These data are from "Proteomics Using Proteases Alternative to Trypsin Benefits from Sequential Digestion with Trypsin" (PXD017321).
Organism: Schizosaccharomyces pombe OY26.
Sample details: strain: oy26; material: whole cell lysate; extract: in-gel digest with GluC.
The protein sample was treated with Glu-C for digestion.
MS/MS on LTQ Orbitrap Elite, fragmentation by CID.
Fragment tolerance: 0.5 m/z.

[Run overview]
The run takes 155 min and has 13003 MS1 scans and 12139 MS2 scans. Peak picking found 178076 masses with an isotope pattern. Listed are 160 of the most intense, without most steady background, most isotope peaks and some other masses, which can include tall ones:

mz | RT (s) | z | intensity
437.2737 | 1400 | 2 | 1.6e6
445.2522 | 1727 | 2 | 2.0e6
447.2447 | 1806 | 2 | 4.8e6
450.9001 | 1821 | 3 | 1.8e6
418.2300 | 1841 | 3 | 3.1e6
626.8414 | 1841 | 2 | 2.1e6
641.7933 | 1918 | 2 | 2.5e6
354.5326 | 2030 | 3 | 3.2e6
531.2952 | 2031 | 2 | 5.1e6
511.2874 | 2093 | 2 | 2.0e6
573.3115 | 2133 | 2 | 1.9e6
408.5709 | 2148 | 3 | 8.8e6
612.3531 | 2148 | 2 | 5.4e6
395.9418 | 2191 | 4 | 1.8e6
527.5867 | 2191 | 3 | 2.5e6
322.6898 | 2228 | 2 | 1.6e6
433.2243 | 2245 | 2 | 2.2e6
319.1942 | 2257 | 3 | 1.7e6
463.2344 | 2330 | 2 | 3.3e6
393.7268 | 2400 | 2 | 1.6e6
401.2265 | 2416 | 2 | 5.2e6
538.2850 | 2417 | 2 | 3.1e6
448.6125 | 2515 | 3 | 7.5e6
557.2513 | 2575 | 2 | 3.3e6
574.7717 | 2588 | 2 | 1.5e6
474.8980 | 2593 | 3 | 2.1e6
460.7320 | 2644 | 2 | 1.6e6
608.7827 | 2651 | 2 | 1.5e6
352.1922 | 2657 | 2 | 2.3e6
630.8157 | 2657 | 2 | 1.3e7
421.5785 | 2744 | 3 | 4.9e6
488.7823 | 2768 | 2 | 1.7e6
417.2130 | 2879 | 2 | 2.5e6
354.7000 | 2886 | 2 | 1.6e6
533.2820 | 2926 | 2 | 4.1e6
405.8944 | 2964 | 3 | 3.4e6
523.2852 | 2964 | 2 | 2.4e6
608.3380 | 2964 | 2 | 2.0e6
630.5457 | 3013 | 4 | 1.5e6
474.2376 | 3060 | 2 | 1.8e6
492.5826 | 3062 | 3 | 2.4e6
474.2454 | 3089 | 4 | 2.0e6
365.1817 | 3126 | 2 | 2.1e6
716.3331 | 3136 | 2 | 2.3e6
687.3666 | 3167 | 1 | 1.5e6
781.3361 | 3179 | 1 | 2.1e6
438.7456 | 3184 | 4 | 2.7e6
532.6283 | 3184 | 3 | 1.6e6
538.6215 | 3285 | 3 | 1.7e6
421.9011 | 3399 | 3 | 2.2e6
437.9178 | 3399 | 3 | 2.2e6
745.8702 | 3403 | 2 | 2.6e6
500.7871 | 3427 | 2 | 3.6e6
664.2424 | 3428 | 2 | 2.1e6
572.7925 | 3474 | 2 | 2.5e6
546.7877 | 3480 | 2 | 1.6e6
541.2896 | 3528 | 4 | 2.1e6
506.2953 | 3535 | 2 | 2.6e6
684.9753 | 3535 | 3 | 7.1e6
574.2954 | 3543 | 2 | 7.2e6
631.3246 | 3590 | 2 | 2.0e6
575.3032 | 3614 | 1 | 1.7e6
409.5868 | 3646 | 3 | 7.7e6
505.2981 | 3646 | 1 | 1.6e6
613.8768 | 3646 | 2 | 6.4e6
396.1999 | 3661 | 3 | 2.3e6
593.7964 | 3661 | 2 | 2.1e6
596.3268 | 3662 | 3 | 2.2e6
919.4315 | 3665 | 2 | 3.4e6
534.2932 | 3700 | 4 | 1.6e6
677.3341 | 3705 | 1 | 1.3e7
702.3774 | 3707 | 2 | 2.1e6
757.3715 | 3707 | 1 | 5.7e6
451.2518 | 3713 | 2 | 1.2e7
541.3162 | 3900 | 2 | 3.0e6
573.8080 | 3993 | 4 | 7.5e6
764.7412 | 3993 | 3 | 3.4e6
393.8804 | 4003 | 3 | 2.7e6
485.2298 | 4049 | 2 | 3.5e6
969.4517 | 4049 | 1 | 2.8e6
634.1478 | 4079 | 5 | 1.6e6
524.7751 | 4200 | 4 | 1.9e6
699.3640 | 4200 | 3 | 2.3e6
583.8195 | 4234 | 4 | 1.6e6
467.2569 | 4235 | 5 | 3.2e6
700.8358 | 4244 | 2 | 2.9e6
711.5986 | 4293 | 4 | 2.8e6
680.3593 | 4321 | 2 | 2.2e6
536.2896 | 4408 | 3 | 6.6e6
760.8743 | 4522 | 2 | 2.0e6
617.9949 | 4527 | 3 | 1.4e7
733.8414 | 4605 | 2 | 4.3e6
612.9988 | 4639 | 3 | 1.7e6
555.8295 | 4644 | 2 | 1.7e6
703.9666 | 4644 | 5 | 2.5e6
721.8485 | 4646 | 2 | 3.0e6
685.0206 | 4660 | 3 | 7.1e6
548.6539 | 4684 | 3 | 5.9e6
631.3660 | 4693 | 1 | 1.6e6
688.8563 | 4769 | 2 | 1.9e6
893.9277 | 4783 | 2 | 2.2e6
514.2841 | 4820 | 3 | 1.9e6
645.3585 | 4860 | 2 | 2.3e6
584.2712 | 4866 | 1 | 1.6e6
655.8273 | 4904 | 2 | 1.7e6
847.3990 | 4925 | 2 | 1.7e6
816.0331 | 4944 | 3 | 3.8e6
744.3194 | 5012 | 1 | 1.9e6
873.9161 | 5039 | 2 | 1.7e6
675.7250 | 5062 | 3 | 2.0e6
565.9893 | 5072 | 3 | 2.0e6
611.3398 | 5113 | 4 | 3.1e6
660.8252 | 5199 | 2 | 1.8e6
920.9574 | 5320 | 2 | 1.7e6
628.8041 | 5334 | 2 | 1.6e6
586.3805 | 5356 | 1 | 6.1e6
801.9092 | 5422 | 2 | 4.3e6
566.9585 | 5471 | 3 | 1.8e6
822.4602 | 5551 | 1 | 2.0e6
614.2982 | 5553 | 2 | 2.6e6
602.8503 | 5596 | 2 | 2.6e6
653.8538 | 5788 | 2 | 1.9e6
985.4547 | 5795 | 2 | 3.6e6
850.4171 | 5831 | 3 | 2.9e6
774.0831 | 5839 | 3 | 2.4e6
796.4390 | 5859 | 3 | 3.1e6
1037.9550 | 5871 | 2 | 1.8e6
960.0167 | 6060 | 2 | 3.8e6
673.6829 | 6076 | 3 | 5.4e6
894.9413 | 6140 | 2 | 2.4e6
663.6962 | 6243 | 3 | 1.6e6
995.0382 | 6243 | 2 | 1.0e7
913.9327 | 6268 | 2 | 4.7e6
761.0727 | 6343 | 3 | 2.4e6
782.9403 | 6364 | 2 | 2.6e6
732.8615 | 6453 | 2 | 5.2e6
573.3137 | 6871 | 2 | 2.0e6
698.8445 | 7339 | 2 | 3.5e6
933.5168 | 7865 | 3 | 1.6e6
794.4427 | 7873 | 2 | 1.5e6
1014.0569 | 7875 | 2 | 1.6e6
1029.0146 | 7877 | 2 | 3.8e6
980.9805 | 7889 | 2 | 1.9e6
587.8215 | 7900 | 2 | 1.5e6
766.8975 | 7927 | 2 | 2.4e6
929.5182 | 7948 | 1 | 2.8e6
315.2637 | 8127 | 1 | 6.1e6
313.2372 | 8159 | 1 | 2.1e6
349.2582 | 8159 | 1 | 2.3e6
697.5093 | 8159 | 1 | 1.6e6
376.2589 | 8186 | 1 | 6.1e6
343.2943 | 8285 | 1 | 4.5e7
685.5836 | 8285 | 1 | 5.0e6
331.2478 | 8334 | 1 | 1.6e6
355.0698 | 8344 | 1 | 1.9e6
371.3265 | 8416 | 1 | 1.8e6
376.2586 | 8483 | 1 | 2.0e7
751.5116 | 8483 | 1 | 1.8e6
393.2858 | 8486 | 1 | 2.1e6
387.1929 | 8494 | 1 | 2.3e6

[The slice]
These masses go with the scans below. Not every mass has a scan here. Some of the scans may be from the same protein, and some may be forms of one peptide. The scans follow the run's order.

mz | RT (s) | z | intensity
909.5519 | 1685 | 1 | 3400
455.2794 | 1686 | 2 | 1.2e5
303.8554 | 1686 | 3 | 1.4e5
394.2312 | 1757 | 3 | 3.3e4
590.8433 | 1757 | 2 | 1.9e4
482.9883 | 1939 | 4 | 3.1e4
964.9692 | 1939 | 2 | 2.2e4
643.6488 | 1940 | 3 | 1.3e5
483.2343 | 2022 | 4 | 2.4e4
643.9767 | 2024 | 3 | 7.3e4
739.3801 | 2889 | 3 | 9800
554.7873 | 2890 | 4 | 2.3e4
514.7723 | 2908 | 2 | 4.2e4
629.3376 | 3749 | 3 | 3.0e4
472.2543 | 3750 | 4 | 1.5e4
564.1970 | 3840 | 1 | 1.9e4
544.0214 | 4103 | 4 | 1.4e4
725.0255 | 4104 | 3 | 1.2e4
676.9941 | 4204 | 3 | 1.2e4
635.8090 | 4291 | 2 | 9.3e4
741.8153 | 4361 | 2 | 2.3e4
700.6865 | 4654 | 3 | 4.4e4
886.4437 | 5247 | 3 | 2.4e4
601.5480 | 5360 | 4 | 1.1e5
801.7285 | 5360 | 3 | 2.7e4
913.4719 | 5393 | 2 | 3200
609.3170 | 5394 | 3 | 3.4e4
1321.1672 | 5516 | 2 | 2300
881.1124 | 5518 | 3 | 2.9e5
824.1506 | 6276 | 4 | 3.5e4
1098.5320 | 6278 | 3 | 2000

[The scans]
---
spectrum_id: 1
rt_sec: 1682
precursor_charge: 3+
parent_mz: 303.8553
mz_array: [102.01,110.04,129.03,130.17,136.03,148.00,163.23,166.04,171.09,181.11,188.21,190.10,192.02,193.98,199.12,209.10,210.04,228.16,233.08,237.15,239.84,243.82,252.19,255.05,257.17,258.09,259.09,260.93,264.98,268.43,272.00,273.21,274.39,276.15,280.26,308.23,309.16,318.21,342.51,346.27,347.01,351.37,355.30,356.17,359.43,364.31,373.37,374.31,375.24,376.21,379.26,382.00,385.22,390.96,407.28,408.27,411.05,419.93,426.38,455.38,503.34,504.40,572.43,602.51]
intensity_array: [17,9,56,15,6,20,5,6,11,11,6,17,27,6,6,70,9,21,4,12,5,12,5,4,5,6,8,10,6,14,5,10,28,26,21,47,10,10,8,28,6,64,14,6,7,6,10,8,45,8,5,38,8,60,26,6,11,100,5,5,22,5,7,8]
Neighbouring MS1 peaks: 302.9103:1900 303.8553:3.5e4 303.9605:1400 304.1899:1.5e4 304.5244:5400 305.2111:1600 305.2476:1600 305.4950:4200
Ions assigned: 148.00 (y1); 276.15 (y2); 375.24 (y3); 503.34 (y4); 252.19 (y4^2+); 602.51 (y5); 351.37 (y6^2+); 419.93 (y7^2+); 209.10 (b2); 308.23 (b3); 407.28 (b4); 268.43 (b5^2+); 382.00 (b7^2+); 181.11 (a2); 280.26 (a3 or y7^3+); 110.04 (H immonium); 376.21 (y3 13C); 408.27 (b4 13C); 504.40 (y4 13C)
Best candidate: AHVVKVKE
How sure: 99%
Source protein: Putative proline--tRNA ligase C19C7.06 (prs1, O60155)

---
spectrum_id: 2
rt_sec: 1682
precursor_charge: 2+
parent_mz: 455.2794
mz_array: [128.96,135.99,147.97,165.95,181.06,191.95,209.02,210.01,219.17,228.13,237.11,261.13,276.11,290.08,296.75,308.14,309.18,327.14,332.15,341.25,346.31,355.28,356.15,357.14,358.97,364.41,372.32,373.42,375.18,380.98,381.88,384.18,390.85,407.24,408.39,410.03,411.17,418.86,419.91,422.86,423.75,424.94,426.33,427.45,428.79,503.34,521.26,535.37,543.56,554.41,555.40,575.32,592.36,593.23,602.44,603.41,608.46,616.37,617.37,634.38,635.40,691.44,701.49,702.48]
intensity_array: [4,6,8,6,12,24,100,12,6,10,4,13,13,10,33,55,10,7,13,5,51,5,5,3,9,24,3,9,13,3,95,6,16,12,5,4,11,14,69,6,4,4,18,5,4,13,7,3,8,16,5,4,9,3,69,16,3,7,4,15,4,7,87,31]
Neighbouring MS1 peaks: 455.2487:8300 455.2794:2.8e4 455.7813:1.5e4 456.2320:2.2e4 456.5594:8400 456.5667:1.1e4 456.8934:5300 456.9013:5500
Same neutral mass as scan 1, at another charge and at about the same time. Shared peaks include that scan's b4, b7^2+, y1, y2, y3, y4, y5 and y7^2+.
Ions assigned: 147.97 (y1); 276.11 (y2); 375.18 (y3); 503.34 (y4); 602.44 (y5); 701.49 (y6); 419.91 (y7^2+); 209.02 (b2); 308.14 (b3); 407.24 (b4); 535.37 (b5); 634.38 (b6); 381.88 (b7^2+); 290.08 (b3-H2O); 616.37 (b6-H2O); 181.06 (a2); 603.41 (y5 13C); 635.40 (b6 13C); 702.48 (y6 13C)
Best candidate: AHVVKVKE
How sure: 99%
Source protein: Putative proline--tRNA ligase C19C7.06 (prs1, O60155)

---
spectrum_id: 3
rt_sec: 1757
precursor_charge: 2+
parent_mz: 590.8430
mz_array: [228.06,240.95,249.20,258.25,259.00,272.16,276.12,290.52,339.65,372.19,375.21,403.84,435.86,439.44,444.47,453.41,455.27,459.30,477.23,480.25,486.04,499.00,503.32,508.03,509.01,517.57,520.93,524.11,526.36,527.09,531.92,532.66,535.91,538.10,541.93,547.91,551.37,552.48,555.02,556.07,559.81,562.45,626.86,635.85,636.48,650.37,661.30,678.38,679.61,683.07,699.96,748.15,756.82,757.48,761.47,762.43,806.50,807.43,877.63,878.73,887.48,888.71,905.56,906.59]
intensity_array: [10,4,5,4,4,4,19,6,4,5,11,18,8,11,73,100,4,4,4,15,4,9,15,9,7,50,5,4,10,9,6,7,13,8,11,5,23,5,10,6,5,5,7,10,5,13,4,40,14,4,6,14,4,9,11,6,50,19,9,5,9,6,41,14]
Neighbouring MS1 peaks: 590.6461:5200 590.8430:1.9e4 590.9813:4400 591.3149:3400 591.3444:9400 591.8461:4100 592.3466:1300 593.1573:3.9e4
Compared with scan 2, the neutral mass is about 271.13 Da heavier. Shared peaks include scan 2's y2, y3 and y4. Moved by the same mass, divided by the ion's charge: that scan's b2 to 480.25 (b4 here), b4 to 678.38 (b6 here), b5 to 806.50 (b7 here), b6 to 905.56 (b8 here), b7^2+ to 517.57 (b9^2+ here).
Ions assigned: 276.12 (y2); 375.21 (y3); 503.32 (y4); 455.27 (y8^2+); 272.16 (b2); 480.25 (b4); 678.38 (b6); 806.50 (b7); 403.84 (b7^2+); 905.56 (b8); 453.41 (b8^2+); 517.57 (b9^2+); 258.25 (y2-H2O); 661.30 (b6-NH3); 887.48 (b8-H2O); 650.37 (a6); 807.43 (b7 13C); 906.59 (b8 13C)
Best candidate: RDAHVVKVKE
How sure: 99%
Source protein: Putative proline--tRNA ligase C19C7.06 (prs1, O60155)

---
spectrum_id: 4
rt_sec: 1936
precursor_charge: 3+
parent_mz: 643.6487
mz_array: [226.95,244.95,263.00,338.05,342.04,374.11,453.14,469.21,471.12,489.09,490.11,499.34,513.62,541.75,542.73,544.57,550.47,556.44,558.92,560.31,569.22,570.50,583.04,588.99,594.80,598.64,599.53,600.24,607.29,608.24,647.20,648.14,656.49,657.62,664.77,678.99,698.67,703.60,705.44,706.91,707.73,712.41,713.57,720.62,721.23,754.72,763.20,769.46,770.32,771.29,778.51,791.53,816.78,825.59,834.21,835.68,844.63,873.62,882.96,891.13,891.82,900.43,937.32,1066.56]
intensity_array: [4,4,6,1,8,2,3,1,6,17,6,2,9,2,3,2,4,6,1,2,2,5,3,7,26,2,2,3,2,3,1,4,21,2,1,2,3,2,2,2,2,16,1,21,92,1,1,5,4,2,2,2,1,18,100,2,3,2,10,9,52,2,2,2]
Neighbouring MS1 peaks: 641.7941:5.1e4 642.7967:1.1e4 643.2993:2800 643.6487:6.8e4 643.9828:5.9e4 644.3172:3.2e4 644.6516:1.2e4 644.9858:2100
Ions assigned: 263.00 (y2); 489.09 (y4); 844.63 (y15^2+); 570.50 (b10^2+); 656.49 (b12^2+); 721.23 (b13^2+); 769.46 (b14^2+); 834.21 (b15^2+); 891.82 (b16^2+); 594.80 (b16^3+); 374.11 (y3-H2O); 471.12 (y4-H2O); 513.62 (b9^2+ or b14^3+); 490.11 (y4 13C)
Best candidate: IKKNSARQVNGDEPEDE
How sure: 99%
Source protein: Putative proline--tRNA ligase C19C7.06 (prs1, O60155)

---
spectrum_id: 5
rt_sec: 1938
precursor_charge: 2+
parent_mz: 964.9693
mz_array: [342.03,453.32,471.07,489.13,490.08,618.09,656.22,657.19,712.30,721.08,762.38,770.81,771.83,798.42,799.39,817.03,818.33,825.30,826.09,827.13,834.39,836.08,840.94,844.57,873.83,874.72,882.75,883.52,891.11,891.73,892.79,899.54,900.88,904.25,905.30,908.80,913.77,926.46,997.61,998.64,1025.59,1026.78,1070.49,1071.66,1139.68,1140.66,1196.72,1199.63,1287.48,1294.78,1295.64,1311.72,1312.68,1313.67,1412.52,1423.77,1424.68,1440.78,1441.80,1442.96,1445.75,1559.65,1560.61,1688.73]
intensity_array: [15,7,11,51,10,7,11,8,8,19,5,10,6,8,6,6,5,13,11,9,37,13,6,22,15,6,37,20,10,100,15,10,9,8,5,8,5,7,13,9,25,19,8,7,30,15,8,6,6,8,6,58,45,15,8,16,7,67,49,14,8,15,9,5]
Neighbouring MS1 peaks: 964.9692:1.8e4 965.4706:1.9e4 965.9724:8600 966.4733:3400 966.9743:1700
The same neutral mass as scan 4, at another charge and at about the same time. The peaks in common include scan 4's b13^2+, b15^2+, b16^2+, y4 and y15^2+.
Ions assigned: 489.13 (y4); 618.09 (y5); 904.25 (y8); 1287.48 (y11); 1445.75 (y13); 1559.65 (y14); 844.57 (y15^2+); 798.42 (b7); 926.46 (b8); 1025.59 (b9); 1139.68 (b10); 1196.72 (b11); 1311.72 (b12); 1440.78 (b13); 721.08 (b13^2+); 834.39 (b15^2+); 891.73 (b16^2+); 899.54 (y16-H2O^2+); 1294.78 (b12-NH3); 1423.77 (b13-NH3); 997.61 (a9); 490.08 (y4 13C); 905.30 (y8 13C); 1026.78 (b9 13C); 1140.66 (b10 13C); 1295.64 (b12-NH3 13C); 1312.68 (b12 13C); 1424.68 (b13-NH3 13C); 1441.80 (b13 13C); 1560.61 (y14 13C)
Best candidate: IKKNSARQVNGDEPEDE
How sure: 99%
Source protein: Putative proline--tRNA ligase C19C7.06 (prs1, O60155)

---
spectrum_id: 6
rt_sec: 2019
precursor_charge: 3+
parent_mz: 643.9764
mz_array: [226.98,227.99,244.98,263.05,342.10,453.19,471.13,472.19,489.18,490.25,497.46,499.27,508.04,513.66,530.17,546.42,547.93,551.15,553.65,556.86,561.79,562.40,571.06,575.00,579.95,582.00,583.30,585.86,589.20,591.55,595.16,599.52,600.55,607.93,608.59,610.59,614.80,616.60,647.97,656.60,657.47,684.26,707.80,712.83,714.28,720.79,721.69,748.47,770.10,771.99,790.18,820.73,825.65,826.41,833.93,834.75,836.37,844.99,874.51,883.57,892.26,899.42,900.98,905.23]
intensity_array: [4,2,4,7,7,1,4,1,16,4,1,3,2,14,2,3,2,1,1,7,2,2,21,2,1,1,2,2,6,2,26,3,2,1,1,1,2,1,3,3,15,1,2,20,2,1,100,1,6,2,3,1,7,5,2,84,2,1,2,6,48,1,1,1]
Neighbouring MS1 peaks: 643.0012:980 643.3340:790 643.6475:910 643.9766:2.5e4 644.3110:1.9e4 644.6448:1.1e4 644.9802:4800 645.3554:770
Compared with scan 4, the neutral mass is about 0.98 Da heavier. Shared peaks include scan 4's b13^2+, b16^2+, b16^3+, y2 and y4.
Ions assigned: 263.05 (y2); 489.18 (y4); 790.18 (y7); 571.06 (b10^2+); 599.52 (b11^2+); 721.69 (b13^2+); 770.10 (b14^2+); 834.75 (b15^2+); 892.26 (b16^2+); 595.16 (b16^3+); 244.98 (y2-H2O); 471.13 (y4-H2O); 513.66 (b9^2+ or b14^3+); 712.83 (b13-NH3^2+ or b13-H2O^2+); 472.19 (y4-H2O 13C); 490.25 (y4 13C)
Best candidate: IKKNSARQVN[Deamidated]GDEPEDE
How sure: 75%
Lower-ranked matches: IKKN[Deamidated]SARQVNGDEPEDE (confidence 15%)
These differ only in where the modification sits.
Source protein: Putative proline--tRNA ligase C19C7.06 (prs1, O60155)

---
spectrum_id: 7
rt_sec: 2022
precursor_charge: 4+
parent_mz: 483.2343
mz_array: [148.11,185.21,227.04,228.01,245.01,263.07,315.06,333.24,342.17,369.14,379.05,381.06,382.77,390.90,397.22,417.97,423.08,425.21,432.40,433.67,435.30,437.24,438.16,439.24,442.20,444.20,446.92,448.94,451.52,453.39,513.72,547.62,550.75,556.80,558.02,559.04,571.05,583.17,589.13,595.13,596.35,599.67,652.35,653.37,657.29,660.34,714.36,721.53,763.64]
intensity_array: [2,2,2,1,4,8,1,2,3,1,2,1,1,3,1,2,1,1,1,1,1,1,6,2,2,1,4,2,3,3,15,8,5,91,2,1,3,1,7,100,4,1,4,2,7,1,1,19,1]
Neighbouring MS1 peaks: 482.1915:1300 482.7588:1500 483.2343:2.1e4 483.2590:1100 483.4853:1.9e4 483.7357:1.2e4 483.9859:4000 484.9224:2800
Ions assigned: 148.11 (y1); 263.07 (y2); 721.53 (b13^2+); 556.80 (b15^3+); 595.13 (b16^3+); 245.01 (y2-H2O); 513.72 (b9^2+ or b14^3+)
Best candidate: IKKNSARQVN[Deamidated]GDEPEDE
How sure: 45%
Lower-ranked matches: IKKN[Deamidated]SARQVNGDEPEDE (confidence 30%); IKKNSARQ[Deamidated]VNGDEPEDE (confidence 5%)
These differ only in where the modification sits.
Source protein: Putative proline--tRNA ligase C19C7.06 (prs1, O60155), if the peptide is right

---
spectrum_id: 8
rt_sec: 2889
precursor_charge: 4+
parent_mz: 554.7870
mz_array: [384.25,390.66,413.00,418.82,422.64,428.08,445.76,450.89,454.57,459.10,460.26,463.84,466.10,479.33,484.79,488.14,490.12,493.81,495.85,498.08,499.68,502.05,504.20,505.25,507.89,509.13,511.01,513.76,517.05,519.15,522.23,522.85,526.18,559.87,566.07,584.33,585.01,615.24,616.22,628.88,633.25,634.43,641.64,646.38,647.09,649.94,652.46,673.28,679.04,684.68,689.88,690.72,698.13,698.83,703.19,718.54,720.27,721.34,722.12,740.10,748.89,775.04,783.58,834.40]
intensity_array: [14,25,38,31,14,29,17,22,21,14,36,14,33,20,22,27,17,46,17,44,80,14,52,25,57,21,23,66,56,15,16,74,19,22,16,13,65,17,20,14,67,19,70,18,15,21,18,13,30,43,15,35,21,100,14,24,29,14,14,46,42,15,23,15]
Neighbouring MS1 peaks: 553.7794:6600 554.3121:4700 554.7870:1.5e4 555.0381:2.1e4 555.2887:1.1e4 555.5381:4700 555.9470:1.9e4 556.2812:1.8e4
Ions assigned: 504.20 (y4); 633.25 (y5); 720.27 (y6); 384.25 (b3); 584.33 (b5); 463.84 (b8^2+); 585.01 (b10^2+); 641.64 (b11^2+); 698.83 (b12^2+); 466.10 (b12^3+); 748.89 (b13^2+); 634.43 (y5 13C); 721.34 (y6 13C)
Best candidate: VQRISDKVNQLNTSENKNE
How sure: 99%
Source protein: ATP-dependent RNA helicase dbp5 (dbp5, Q09747)

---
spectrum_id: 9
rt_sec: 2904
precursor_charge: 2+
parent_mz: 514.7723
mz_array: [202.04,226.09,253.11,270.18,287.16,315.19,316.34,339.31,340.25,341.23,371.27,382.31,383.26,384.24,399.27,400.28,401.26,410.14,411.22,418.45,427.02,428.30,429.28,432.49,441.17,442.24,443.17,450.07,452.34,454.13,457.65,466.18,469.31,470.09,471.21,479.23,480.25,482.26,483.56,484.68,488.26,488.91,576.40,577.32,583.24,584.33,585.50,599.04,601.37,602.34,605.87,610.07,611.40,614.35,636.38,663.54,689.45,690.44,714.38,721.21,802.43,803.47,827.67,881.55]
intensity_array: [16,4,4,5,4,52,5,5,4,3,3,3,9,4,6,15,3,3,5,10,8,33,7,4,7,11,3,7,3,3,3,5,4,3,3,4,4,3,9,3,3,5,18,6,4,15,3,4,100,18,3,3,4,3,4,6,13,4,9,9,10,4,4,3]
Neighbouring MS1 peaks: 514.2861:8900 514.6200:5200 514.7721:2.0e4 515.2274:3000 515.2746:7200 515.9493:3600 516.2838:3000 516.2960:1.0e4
Ions assigned: 601.37 (y5); 714.38 (y6); 202.04 (b2); 315.19 (b3); 428.30 (b4); 881.55 (b8); 583.24 (y5-H2O); 584.33 (y5-NH3); 411.22 (b4-NH3); 287.16 (a3); 400.28 (a4); 611.40 (a6); 429.28 (b4 13C); 585.50 (y5-NH3 13C); 602.34 (y5 13C)
Best candidate: SNLIPNKNE
How sure: 99%
Source protein: ATP-dependent RNA helicase dbp5 (dbp5, Q09747)

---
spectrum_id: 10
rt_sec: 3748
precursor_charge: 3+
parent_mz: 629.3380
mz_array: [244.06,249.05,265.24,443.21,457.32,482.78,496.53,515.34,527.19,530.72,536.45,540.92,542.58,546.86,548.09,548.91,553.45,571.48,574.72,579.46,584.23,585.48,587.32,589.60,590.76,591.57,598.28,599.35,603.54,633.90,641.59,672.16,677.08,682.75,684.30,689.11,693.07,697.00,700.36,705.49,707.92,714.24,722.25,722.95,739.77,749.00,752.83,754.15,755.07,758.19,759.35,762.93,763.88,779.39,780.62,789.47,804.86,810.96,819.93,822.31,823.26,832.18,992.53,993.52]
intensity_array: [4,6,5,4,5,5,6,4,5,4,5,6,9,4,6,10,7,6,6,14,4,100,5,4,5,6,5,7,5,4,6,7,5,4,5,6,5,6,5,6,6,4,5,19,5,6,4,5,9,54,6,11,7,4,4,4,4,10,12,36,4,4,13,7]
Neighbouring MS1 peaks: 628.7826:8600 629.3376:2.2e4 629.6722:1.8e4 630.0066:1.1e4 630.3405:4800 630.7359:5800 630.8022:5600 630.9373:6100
Ions assigned: 249.05 (y2); 587.32 (y5); 457.32 (y8^2+); 758.19 (y14^2+); 822.31 (y15^2+); 244.06 (b2); 443.21 (b4); 762.93 (b14^2+); 819.93 (b15^2+)
Best candidate: DQKATNLSDRLGPKITE
How sure: 99%
Source protein: ATP-dependent RNA helicase dbp5 (dbp5, Q09747)

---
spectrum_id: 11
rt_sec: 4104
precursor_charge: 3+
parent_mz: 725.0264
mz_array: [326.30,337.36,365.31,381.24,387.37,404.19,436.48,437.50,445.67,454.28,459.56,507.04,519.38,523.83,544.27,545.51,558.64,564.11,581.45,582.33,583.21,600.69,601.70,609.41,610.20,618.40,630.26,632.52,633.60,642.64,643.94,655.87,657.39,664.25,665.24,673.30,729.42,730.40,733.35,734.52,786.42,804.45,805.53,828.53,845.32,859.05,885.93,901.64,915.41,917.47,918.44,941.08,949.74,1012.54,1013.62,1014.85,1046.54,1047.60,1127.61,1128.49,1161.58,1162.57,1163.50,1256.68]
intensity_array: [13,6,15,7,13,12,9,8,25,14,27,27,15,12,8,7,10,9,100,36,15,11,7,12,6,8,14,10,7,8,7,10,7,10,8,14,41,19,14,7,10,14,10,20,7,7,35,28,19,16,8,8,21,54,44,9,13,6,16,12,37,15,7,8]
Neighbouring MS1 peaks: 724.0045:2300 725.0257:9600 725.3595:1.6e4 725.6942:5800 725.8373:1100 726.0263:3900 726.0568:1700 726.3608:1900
Ions assigned: 404.19 (y3); 519.38 (y4); 729.42 (y6); 365.31 (y6^2+); 828.53 (y7); 915.41 (y8); 1012.54 (y9); 507.04 (y9^2+); 1127.61 (y10); 1256.68 (y11); 618.40 (b5); 733.35 (b6); 804.45 (b7); 917.47 (b8); 459.56 (b8^2+); 1046.54 (b9); 523.83 (b9^2+); 1161.58 (b10); 581.45 (b10^2+); 630.26 (b11^2+); 673.30 (b12^2+); 885.93 (b16^2+); 949.74 (b17^2+); 786.42 (b7-H2O); 730.40 (y6 13C); 734.52 (b6 13C); 918.44 (b8 13C); 1047.60 (b9 13C); 1128.49 (y10 13C); 1162.57 (b10 13C)
Best candidate: MRKAMDAIEDPSVPLDQKE
How sure: 99%
Source protein: Hsp70 nucleotide exchange factor fes1 (fes1, O43030)

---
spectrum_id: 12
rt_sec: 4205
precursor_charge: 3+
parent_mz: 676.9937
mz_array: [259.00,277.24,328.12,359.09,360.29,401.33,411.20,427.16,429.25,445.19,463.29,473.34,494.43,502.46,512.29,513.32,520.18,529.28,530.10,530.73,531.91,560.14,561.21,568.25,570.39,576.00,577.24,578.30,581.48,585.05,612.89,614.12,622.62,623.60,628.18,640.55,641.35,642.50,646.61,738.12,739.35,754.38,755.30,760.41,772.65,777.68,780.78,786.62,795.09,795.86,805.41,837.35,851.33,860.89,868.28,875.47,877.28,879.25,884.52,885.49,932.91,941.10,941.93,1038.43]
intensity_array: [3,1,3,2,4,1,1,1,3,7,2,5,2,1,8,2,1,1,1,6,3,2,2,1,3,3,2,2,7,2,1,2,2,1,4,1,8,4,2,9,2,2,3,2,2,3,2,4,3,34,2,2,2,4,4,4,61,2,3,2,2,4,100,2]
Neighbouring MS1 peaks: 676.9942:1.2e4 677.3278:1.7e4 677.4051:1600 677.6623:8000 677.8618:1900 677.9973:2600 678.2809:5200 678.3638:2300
Ions assigned: 868.28 (y7); 581.48 (b9^2+); 738.12 (b12^2+); 877.28 (b14^2+); 941.93 (b15^2+); 259.00 (y2-H2O); 795.86 (y13^2+ or b13^2+)
Best candidate: YFQRPITRVPTDDYEE
How sure: 99%
Source protein: ATP-dependent RNA helicase dbp5 (dbp5, Q09747)

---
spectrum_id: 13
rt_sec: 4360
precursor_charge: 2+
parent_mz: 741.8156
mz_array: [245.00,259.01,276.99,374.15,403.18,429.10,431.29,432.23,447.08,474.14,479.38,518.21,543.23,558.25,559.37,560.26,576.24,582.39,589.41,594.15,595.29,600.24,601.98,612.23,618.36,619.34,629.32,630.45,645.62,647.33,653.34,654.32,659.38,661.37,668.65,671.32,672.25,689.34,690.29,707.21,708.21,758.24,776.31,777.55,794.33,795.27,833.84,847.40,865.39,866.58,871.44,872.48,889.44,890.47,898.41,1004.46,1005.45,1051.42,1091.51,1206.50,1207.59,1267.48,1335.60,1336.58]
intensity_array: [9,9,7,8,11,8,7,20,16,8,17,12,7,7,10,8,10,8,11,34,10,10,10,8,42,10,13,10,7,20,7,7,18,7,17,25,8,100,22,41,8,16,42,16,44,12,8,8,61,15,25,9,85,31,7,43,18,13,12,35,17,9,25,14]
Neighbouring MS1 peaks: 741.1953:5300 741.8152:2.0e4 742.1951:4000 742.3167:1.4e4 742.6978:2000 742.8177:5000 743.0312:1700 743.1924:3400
Ions assigned: 276.99 (y2); 594.15 (y5); 707.21 (y6); 794.33 (y7); 865.39 (y8); 1051.42 (y9); 1267.48 (y11); 432.23 (b4); 618.36 (b5); 689.34 (b6); 776.31 (b7); 889.44 (b8); 1004.46 (b9); 1091.51 (b10); 1206.50 (b11); 1335.60 (b12); 259.01 (y2-H2O); 374.15 (y3-H2O); 576.24 (y5-H2O); 847.40 (y8-H2O); 600.24 (b5-H2O); 671.32 (b6-H2O); 871.44 (b8-H2O); 661.37 (a6); 595.29 (y5 13C); 619.34 (b5 13C); 690.29 (b6 13C); 708.21 (y6 13C); 795.27 (y7 13C); 866.58 (y8 13C); 872.48 (b8-H2O 13C); 890.47 (b8 13C); 1005.45 (b9 13C); 1207.59 (b11 13C); 1336.58 (b12 13C)
Best candidate: SKTDWASLDSDEE
How sure: 99%
Source protein: ATP-dependent RNA helicase dbp5 (dbp5, Q09747)

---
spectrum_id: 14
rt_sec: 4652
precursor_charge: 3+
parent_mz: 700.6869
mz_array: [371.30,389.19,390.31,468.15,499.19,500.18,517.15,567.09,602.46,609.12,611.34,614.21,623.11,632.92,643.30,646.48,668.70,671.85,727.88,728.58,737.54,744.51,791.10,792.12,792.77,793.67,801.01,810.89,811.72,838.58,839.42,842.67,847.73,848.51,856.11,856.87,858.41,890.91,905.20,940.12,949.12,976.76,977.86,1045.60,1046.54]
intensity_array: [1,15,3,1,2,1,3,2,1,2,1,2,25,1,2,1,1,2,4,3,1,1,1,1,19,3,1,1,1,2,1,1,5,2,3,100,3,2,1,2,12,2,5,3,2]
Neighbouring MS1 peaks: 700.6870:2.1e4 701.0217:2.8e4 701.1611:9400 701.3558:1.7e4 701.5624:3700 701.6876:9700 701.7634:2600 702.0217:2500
Ions assigned: 389.19 (y4); 517.15 (y5); 858.41 (b9); 623.11 (b12^2+); 727.88 (b14^2+); 792.77 (b15^2+); 856.87 (b16^2+); 499.19 (y5-H2O); 390.31 (y4 13C)
Best candidate: KAPSMGAKSLC[Carbamidomethyl]IPLEQPSGE
How sure: 99%
Source protein: Putative proline--tRNA ligase C19C7.06 (prs1, O60155)

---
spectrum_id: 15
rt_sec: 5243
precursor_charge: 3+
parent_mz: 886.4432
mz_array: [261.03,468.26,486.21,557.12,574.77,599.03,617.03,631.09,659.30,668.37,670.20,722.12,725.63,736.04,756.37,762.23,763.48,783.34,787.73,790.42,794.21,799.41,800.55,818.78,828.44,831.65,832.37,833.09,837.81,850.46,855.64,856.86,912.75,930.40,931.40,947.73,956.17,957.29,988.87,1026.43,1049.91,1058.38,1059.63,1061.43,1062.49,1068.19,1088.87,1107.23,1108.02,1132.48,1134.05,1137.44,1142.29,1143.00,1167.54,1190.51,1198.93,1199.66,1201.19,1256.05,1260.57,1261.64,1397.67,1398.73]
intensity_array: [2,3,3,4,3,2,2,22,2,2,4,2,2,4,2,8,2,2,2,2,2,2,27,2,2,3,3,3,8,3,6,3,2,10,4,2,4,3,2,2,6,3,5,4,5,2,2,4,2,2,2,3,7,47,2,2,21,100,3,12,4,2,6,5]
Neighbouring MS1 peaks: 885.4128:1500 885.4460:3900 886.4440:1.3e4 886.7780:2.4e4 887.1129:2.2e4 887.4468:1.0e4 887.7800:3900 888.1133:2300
Ions assigned: 930.40 (y9); 1058.38 (y10); 1397.67 (y13); 1137.44 (y21^2+); 659.30 (b7); 1260.57 (b12); 631.09 (b12^2+); 736.04 (b14^2+); 800.55 (b15^2+); 1107.23 (b21^2+); 1143.00 (b22^2+); 762.23 (b22^3+); 1198.93 (b23^2+); 1256.05 (b24^2+ or y24-H2O^2+); 931.40 (y9 13C); 1261.64 (b12 13C); 1398.73 (y13 13C)
Best candidate: KAPSM[Oxidation]GAKSLC[Carbamidomethyl]IPLEQPSGEDAIIE
How sure: 99%
Source protein: Putative proline--tRNA ligase C19C7.06 (prs1, O60155)

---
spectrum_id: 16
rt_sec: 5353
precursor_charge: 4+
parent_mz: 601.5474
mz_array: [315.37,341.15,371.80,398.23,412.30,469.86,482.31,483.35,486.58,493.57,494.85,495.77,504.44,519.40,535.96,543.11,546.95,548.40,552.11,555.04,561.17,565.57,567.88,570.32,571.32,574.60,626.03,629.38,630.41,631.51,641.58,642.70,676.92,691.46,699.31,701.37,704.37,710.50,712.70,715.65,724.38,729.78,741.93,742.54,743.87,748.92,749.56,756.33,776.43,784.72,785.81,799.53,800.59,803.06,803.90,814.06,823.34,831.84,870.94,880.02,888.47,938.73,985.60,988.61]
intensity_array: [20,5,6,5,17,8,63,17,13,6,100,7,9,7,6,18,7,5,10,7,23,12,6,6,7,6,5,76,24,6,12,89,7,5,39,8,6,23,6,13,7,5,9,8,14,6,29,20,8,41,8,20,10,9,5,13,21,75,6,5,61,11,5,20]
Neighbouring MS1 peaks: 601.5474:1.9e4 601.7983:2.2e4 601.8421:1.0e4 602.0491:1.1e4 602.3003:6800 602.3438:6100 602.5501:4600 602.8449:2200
Ions assigned: 482.31 (y4); 629.38 (y5); 315.37 (y5^2+); 742.54 (y6); 799.53 (y7); 985.60 (y8); 543.11 (y9^2+); 642.70 (y11^2+); 699.31 (y12^2+); 756.33 (y13^2+); 784.72 (y14^2+); 715.65 (y19^3+); 548.40 (b5); 561.17 (b11^2+); 803.06 (b15^2+); 831.84 (b16^2+); 641.58 (b18^3+); 724.38 (y6-H2O); 504.44 (b10^2+ or y13^3+); 483.35 (y4 13C); 630.41 (y5 13C); 800.59 (y7 13C)
Best candidate: GTTKC[Carbamidomethyl]AGC[Carbamidomethyl]GNLAKVWGLFGRSY
How sure: 99%
Source protein: Putative proline--tRNA ligase C19C7.06 (prs1, O60155)

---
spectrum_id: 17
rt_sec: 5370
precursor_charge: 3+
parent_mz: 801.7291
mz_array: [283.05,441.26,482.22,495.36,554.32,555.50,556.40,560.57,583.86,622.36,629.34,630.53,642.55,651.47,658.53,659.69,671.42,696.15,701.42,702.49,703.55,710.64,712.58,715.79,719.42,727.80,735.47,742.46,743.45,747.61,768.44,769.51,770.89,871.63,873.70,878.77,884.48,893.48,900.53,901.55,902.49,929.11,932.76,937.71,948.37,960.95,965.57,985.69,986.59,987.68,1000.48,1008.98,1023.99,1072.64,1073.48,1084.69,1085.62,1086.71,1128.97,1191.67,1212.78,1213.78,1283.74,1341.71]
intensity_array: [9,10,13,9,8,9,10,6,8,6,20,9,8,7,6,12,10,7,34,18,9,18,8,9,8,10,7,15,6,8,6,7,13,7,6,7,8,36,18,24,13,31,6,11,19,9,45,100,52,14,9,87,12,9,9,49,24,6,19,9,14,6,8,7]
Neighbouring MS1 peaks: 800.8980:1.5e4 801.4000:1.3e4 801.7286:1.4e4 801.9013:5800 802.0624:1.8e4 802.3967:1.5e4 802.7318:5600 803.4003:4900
The same neutral mass as scan 16, in a different charge state and at about the same time. Recurring here: scan 16's y4, y5, y6, y8, y11^2+ and y19^3+.
Ions assigned: 482.22 (y4); 629.34 (y5); 742.46 (y6); 985.69 (y8); 1084.69 (y9); 1212.78 (y10); 1283.74 (y11); 642.55 (y11^2+); 1072.64 (y19^2+); 715.79 (y19^3+); 893.48 (b9); 1191.67 (b12); 712.58 (b20^3+); 658.53 (b7-H2O); 651.47 (b13-H2O^2+); 630.53 (y5 13C); 743.45 (y6 13C); 986.59 (y8 13C); 1085.62 (y9 13C); 1213.78 (y10 13C)
Best candidate: GTTKC[Carbamidomethyl]AGC[Carbamidomethyl]GNLAKVWGLFGRSY
How sure: 90%
Source protein: Putative proline--tRNA ligase C19C7.06 (prs1, O60155)

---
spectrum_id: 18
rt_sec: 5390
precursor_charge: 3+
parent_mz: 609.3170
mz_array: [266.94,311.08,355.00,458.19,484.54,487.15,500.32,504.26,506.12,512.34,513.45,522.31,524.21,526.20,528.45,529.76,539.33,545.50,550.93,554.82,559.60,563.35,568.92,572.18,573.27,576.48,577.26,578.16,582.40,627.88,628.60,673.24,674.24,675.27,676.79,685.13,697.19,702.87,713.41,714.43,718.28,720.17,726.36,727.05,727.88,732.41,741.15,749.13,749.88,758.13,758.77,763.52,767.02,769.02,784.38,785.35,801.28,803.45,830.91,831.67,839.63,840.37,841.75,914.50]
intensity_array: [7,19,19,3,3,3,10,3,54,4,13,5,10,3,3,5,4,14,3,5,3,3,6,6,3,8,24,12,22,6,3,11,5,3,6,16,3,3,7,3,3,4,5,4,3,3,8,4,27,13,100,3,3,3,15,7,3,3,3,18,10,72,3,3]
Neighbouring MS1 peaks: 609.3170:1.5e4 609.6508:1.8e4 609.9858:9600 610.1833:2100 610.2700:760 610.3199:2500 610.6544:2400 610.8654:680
Ions assigned: 311.08 (y2); 458.19 (y3); 572.18 (y4); 673.24 (y5); 801.28 (y6); 914.50 (y7); 487.15 (b5); 713.41 (b7); 784.38 (b8); 513.45 (b10^2+); 577.26 (b11^2+); 685.13 (b13^2+); 758.77 (b14^2+); 506.12 (b14^3+); 840.37 (b15^2+); 582.40 (b6-H2O); 749.88 (b14-NH3^2+ or b14-H2O^2+); 674.24 (y5 13C); 714.43 (b7 13C); 785.35 (b8 13C)
Best candidate: KGVSDLLAKIQTNM[Oxidation]YE
How sure: 99%
Source protein: Putative proline--tRNA ligase C19C7.06 (prs1, O60155)

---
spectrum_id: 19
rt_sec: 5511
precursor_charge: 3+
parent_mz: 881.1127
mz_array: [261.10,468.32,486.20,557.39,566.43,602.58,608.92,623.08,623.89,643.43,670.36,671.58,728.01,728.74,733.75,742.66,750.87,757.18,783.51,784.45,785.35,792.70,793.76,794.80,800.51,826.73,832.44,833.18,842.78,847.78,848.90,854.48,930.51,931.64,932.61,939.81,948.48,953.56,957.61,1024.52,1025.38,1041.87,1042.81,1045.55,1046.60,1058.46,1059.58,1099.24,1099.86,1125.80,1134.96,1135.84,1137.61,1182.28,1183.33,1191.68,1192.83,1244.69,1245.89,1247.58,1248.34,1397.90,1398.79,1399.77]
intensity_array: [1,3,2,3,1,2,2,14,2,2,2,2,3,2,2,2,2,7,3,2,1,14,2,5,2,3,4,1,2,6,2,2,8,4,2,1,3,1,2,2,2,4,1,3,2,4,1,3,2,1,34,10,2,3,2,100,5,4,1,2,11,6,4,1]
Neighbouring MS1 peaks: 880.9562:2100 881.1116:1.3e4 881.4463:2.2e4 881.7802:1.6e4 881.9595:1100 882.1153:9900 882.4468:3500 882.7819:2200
Relative to scan 15, this peptide measures about 15.99 Da lighter. Shared peaks include scan 15's y9, y10 and y13. Moved by the same mass, divided by the ion's charge: scan 15's b12 to 1244.69, b12^2+ to 623.08, b14^2+ to 728.01, b15^2+ to 792.70, b21^2+ to 1099.24.
Ions assigned: 930.51 (y9); 1058.46 (y10); 1397.90 (y13); 1244.69 (b12); 623.08 (b12^2+); 728.01 (b14^2+); 792.70 (b15^2+); 948.48 (b18^2+); 1041.87 (b20^2+); 1099.24 (b21^2+); 1134.96 (b22^2+); 783.51 (b15-H2O^2+); 1182.28 (b23-H2O^2+); 931.64 (y9 13C); 1059.58 (y10 13C); 1245.89 (b12 13C); 1398.79 (y13 13C)
Best candidate: KAPSMGAKSLC[Carbamidomethyl]IPLEQPSGEDAIIE
How sure: 99%
Source protein: Putative proline--tRNA ligase C19C7.06 (prs1, O60155)

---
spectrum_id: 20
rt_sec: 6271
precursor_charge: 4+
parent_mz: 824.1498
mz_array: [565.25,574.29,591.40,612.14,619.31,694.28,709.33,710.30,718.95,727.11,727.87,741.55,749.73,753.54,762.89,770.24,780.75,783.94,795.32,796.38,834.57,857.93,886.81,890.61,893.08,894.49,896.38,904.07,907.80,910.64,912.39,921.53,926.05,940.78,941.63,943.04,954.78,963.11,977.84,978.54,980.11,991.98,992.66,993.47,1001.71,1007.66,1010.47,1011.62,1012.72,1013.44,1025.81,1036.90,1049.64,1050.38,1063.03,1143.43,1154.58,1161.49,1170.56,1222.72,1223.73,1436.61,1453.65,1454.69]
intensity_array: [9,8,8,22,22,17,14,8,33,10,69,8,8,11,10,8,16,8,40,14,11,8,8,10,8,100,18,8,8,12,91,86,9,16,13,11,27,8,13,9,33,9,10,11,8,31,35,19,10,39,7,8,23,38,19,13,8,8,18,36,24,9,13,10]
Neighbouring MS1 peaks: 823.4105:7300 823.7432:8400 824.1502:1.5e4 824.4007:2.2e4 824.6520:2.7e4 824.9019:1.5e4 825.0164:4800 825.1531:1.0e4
Ions assigned: 565.25 (y4); 694.28 (y5); 795.32 (y6); 896.38 (y7); 1010.47 (y8); 1170.56 (y9); 1453.65 (y11); 783.94 (y12^2+); 1036.90 (y26^3+); 619.31 (b5); 749.73 (b13^2+); 796.38 (y6 13C); 1011.62 (y8 13C); 1454.69 (y11 13C)
Best candidate: WADFVPALNKKNIVMIPWC[Carbamidomethyl]NTTEC[Carbamidomethyl]EKE
How sure: 99%
Source protein: Putative proline--tRNA ligase C19C7.06 (prs1, O60155)

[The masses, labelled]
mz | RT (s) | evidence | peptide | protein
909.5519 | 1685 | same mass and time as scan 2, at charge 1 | AHVVKVKE | prs1
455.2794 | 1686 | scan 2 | AHVVKVKE | prs1
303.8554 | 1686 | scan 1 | AHVVKVKE | prs1
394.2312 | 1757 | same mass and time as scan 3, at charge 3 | RDAHVVKVKE | prs1
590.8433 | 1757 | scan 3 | RDAHVVKVKE | prs1
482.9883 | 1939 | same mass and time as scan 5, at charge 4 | IKKNSARQVNGDEPEDE | prs1
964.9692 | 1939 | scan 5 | IKKNSARQVNGDEPEDE | prs1
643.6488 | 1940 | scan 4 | IKKNSARQVNGDEPEDE | prs1
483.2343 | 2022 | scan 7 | IKKNSARQVN[Deamidated]GDEPEDE (only a guess) | prs1, if the peptide is right
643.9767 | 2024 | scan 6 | IKKNSARQVN[Deamidated]GDEPEDE (site uncertain) | prs1
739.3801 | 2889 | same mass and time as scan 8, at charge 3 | VQRISDKVNQLNTSENKNE | dbp5
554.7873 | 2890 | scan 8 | VQRISDKVNQLNTSENKNE | dbp5
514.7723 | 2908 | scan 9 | SNLIPNKNE | dbp5
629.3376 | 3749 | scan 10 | DQKATNLSDRLGPKITE | dbp5
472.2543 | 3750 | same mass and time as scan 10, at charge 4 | DQKATNLSDRLGPKITE | dbp5
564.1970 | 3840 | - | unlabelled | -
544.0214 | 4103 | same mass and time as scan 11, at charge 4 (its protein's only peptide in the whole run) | MRKAMDAIEDPSVPLDQKE | fes1 (rests on one peptide)
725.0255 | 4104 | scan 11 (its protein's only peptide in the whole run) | MRKAMDAIEDPSVPLDQKE | fes1 (rests on one peptide)
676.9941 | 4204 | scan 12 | YFQRPITRVPTDDYEE | dbp5
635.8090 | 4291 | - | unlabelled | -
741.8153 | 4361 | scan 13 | SKTDWASLDSDEE | dbp5
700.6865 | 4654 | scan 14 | KAPSMGAKSLC[Carbamidomethyl]IPLEQPSGE | prs1
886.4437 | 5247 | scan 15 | KAPSM[Oxidation]GAKSLC[Carbamidomethyl]IPLEQPSGEDAIIE | prs1
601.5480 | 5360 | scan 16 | GTTKC[Carbamidomethyl]AGC[Carbamidomethyl]GNLAKVWGLFGRSY | prs1
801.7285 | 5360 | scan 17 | GTTKC[Carbamidomethyl]AGC[Carbamidomethyl]GNLAKVWGLFGRSY | prs1
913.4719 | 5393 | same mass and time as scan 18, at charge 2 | KGVSDLLAKIQTNM[Oxidation]YE | prs1
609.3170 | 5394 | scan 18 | KGVSDLLAKIQTNM[Oxidation]YE | prs1
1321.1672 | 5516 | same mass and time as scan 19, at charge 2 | KAPSMGAKSLC[Carbamidomethyl]IPLEQPSGEDAIIE | prs1
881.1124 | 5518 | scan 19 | KAPSMGAKSLC[Carbamidomethyl]IPLEQPSGEDAIIE | prs1
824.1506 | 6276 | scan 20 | WADFVPALNKKNIVMIPWC[Carbamidomethyl]NTTEC[Carbamidomethyl]EKE | prs1
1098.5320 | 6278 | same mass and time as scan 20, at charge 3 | WADFVPALNKKNIVMIPWC[Carbamidomethyl]NTTEC[Carbamidomethyl]EKE | prs1

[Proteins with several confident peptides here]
- Scans 1, 2, 3, 4, 5, 6, 14, 15, 16, 17, 18, 19 and 20: 8 peptides of Putative proline--tRNA ligase C19C7.06 (prs1, O60155). These scans cover residues 595-610 and 616-716 of its 716 residues. Scan 7 may belong here too.
- Scans 8, 9, 10, 12 and 13: 5 peptides of ATP-dependent RNA helicase dbp5 (dbp5, Q09747). These scans cover residues 9-57, 86-94 and 477-492 of its 503 residues.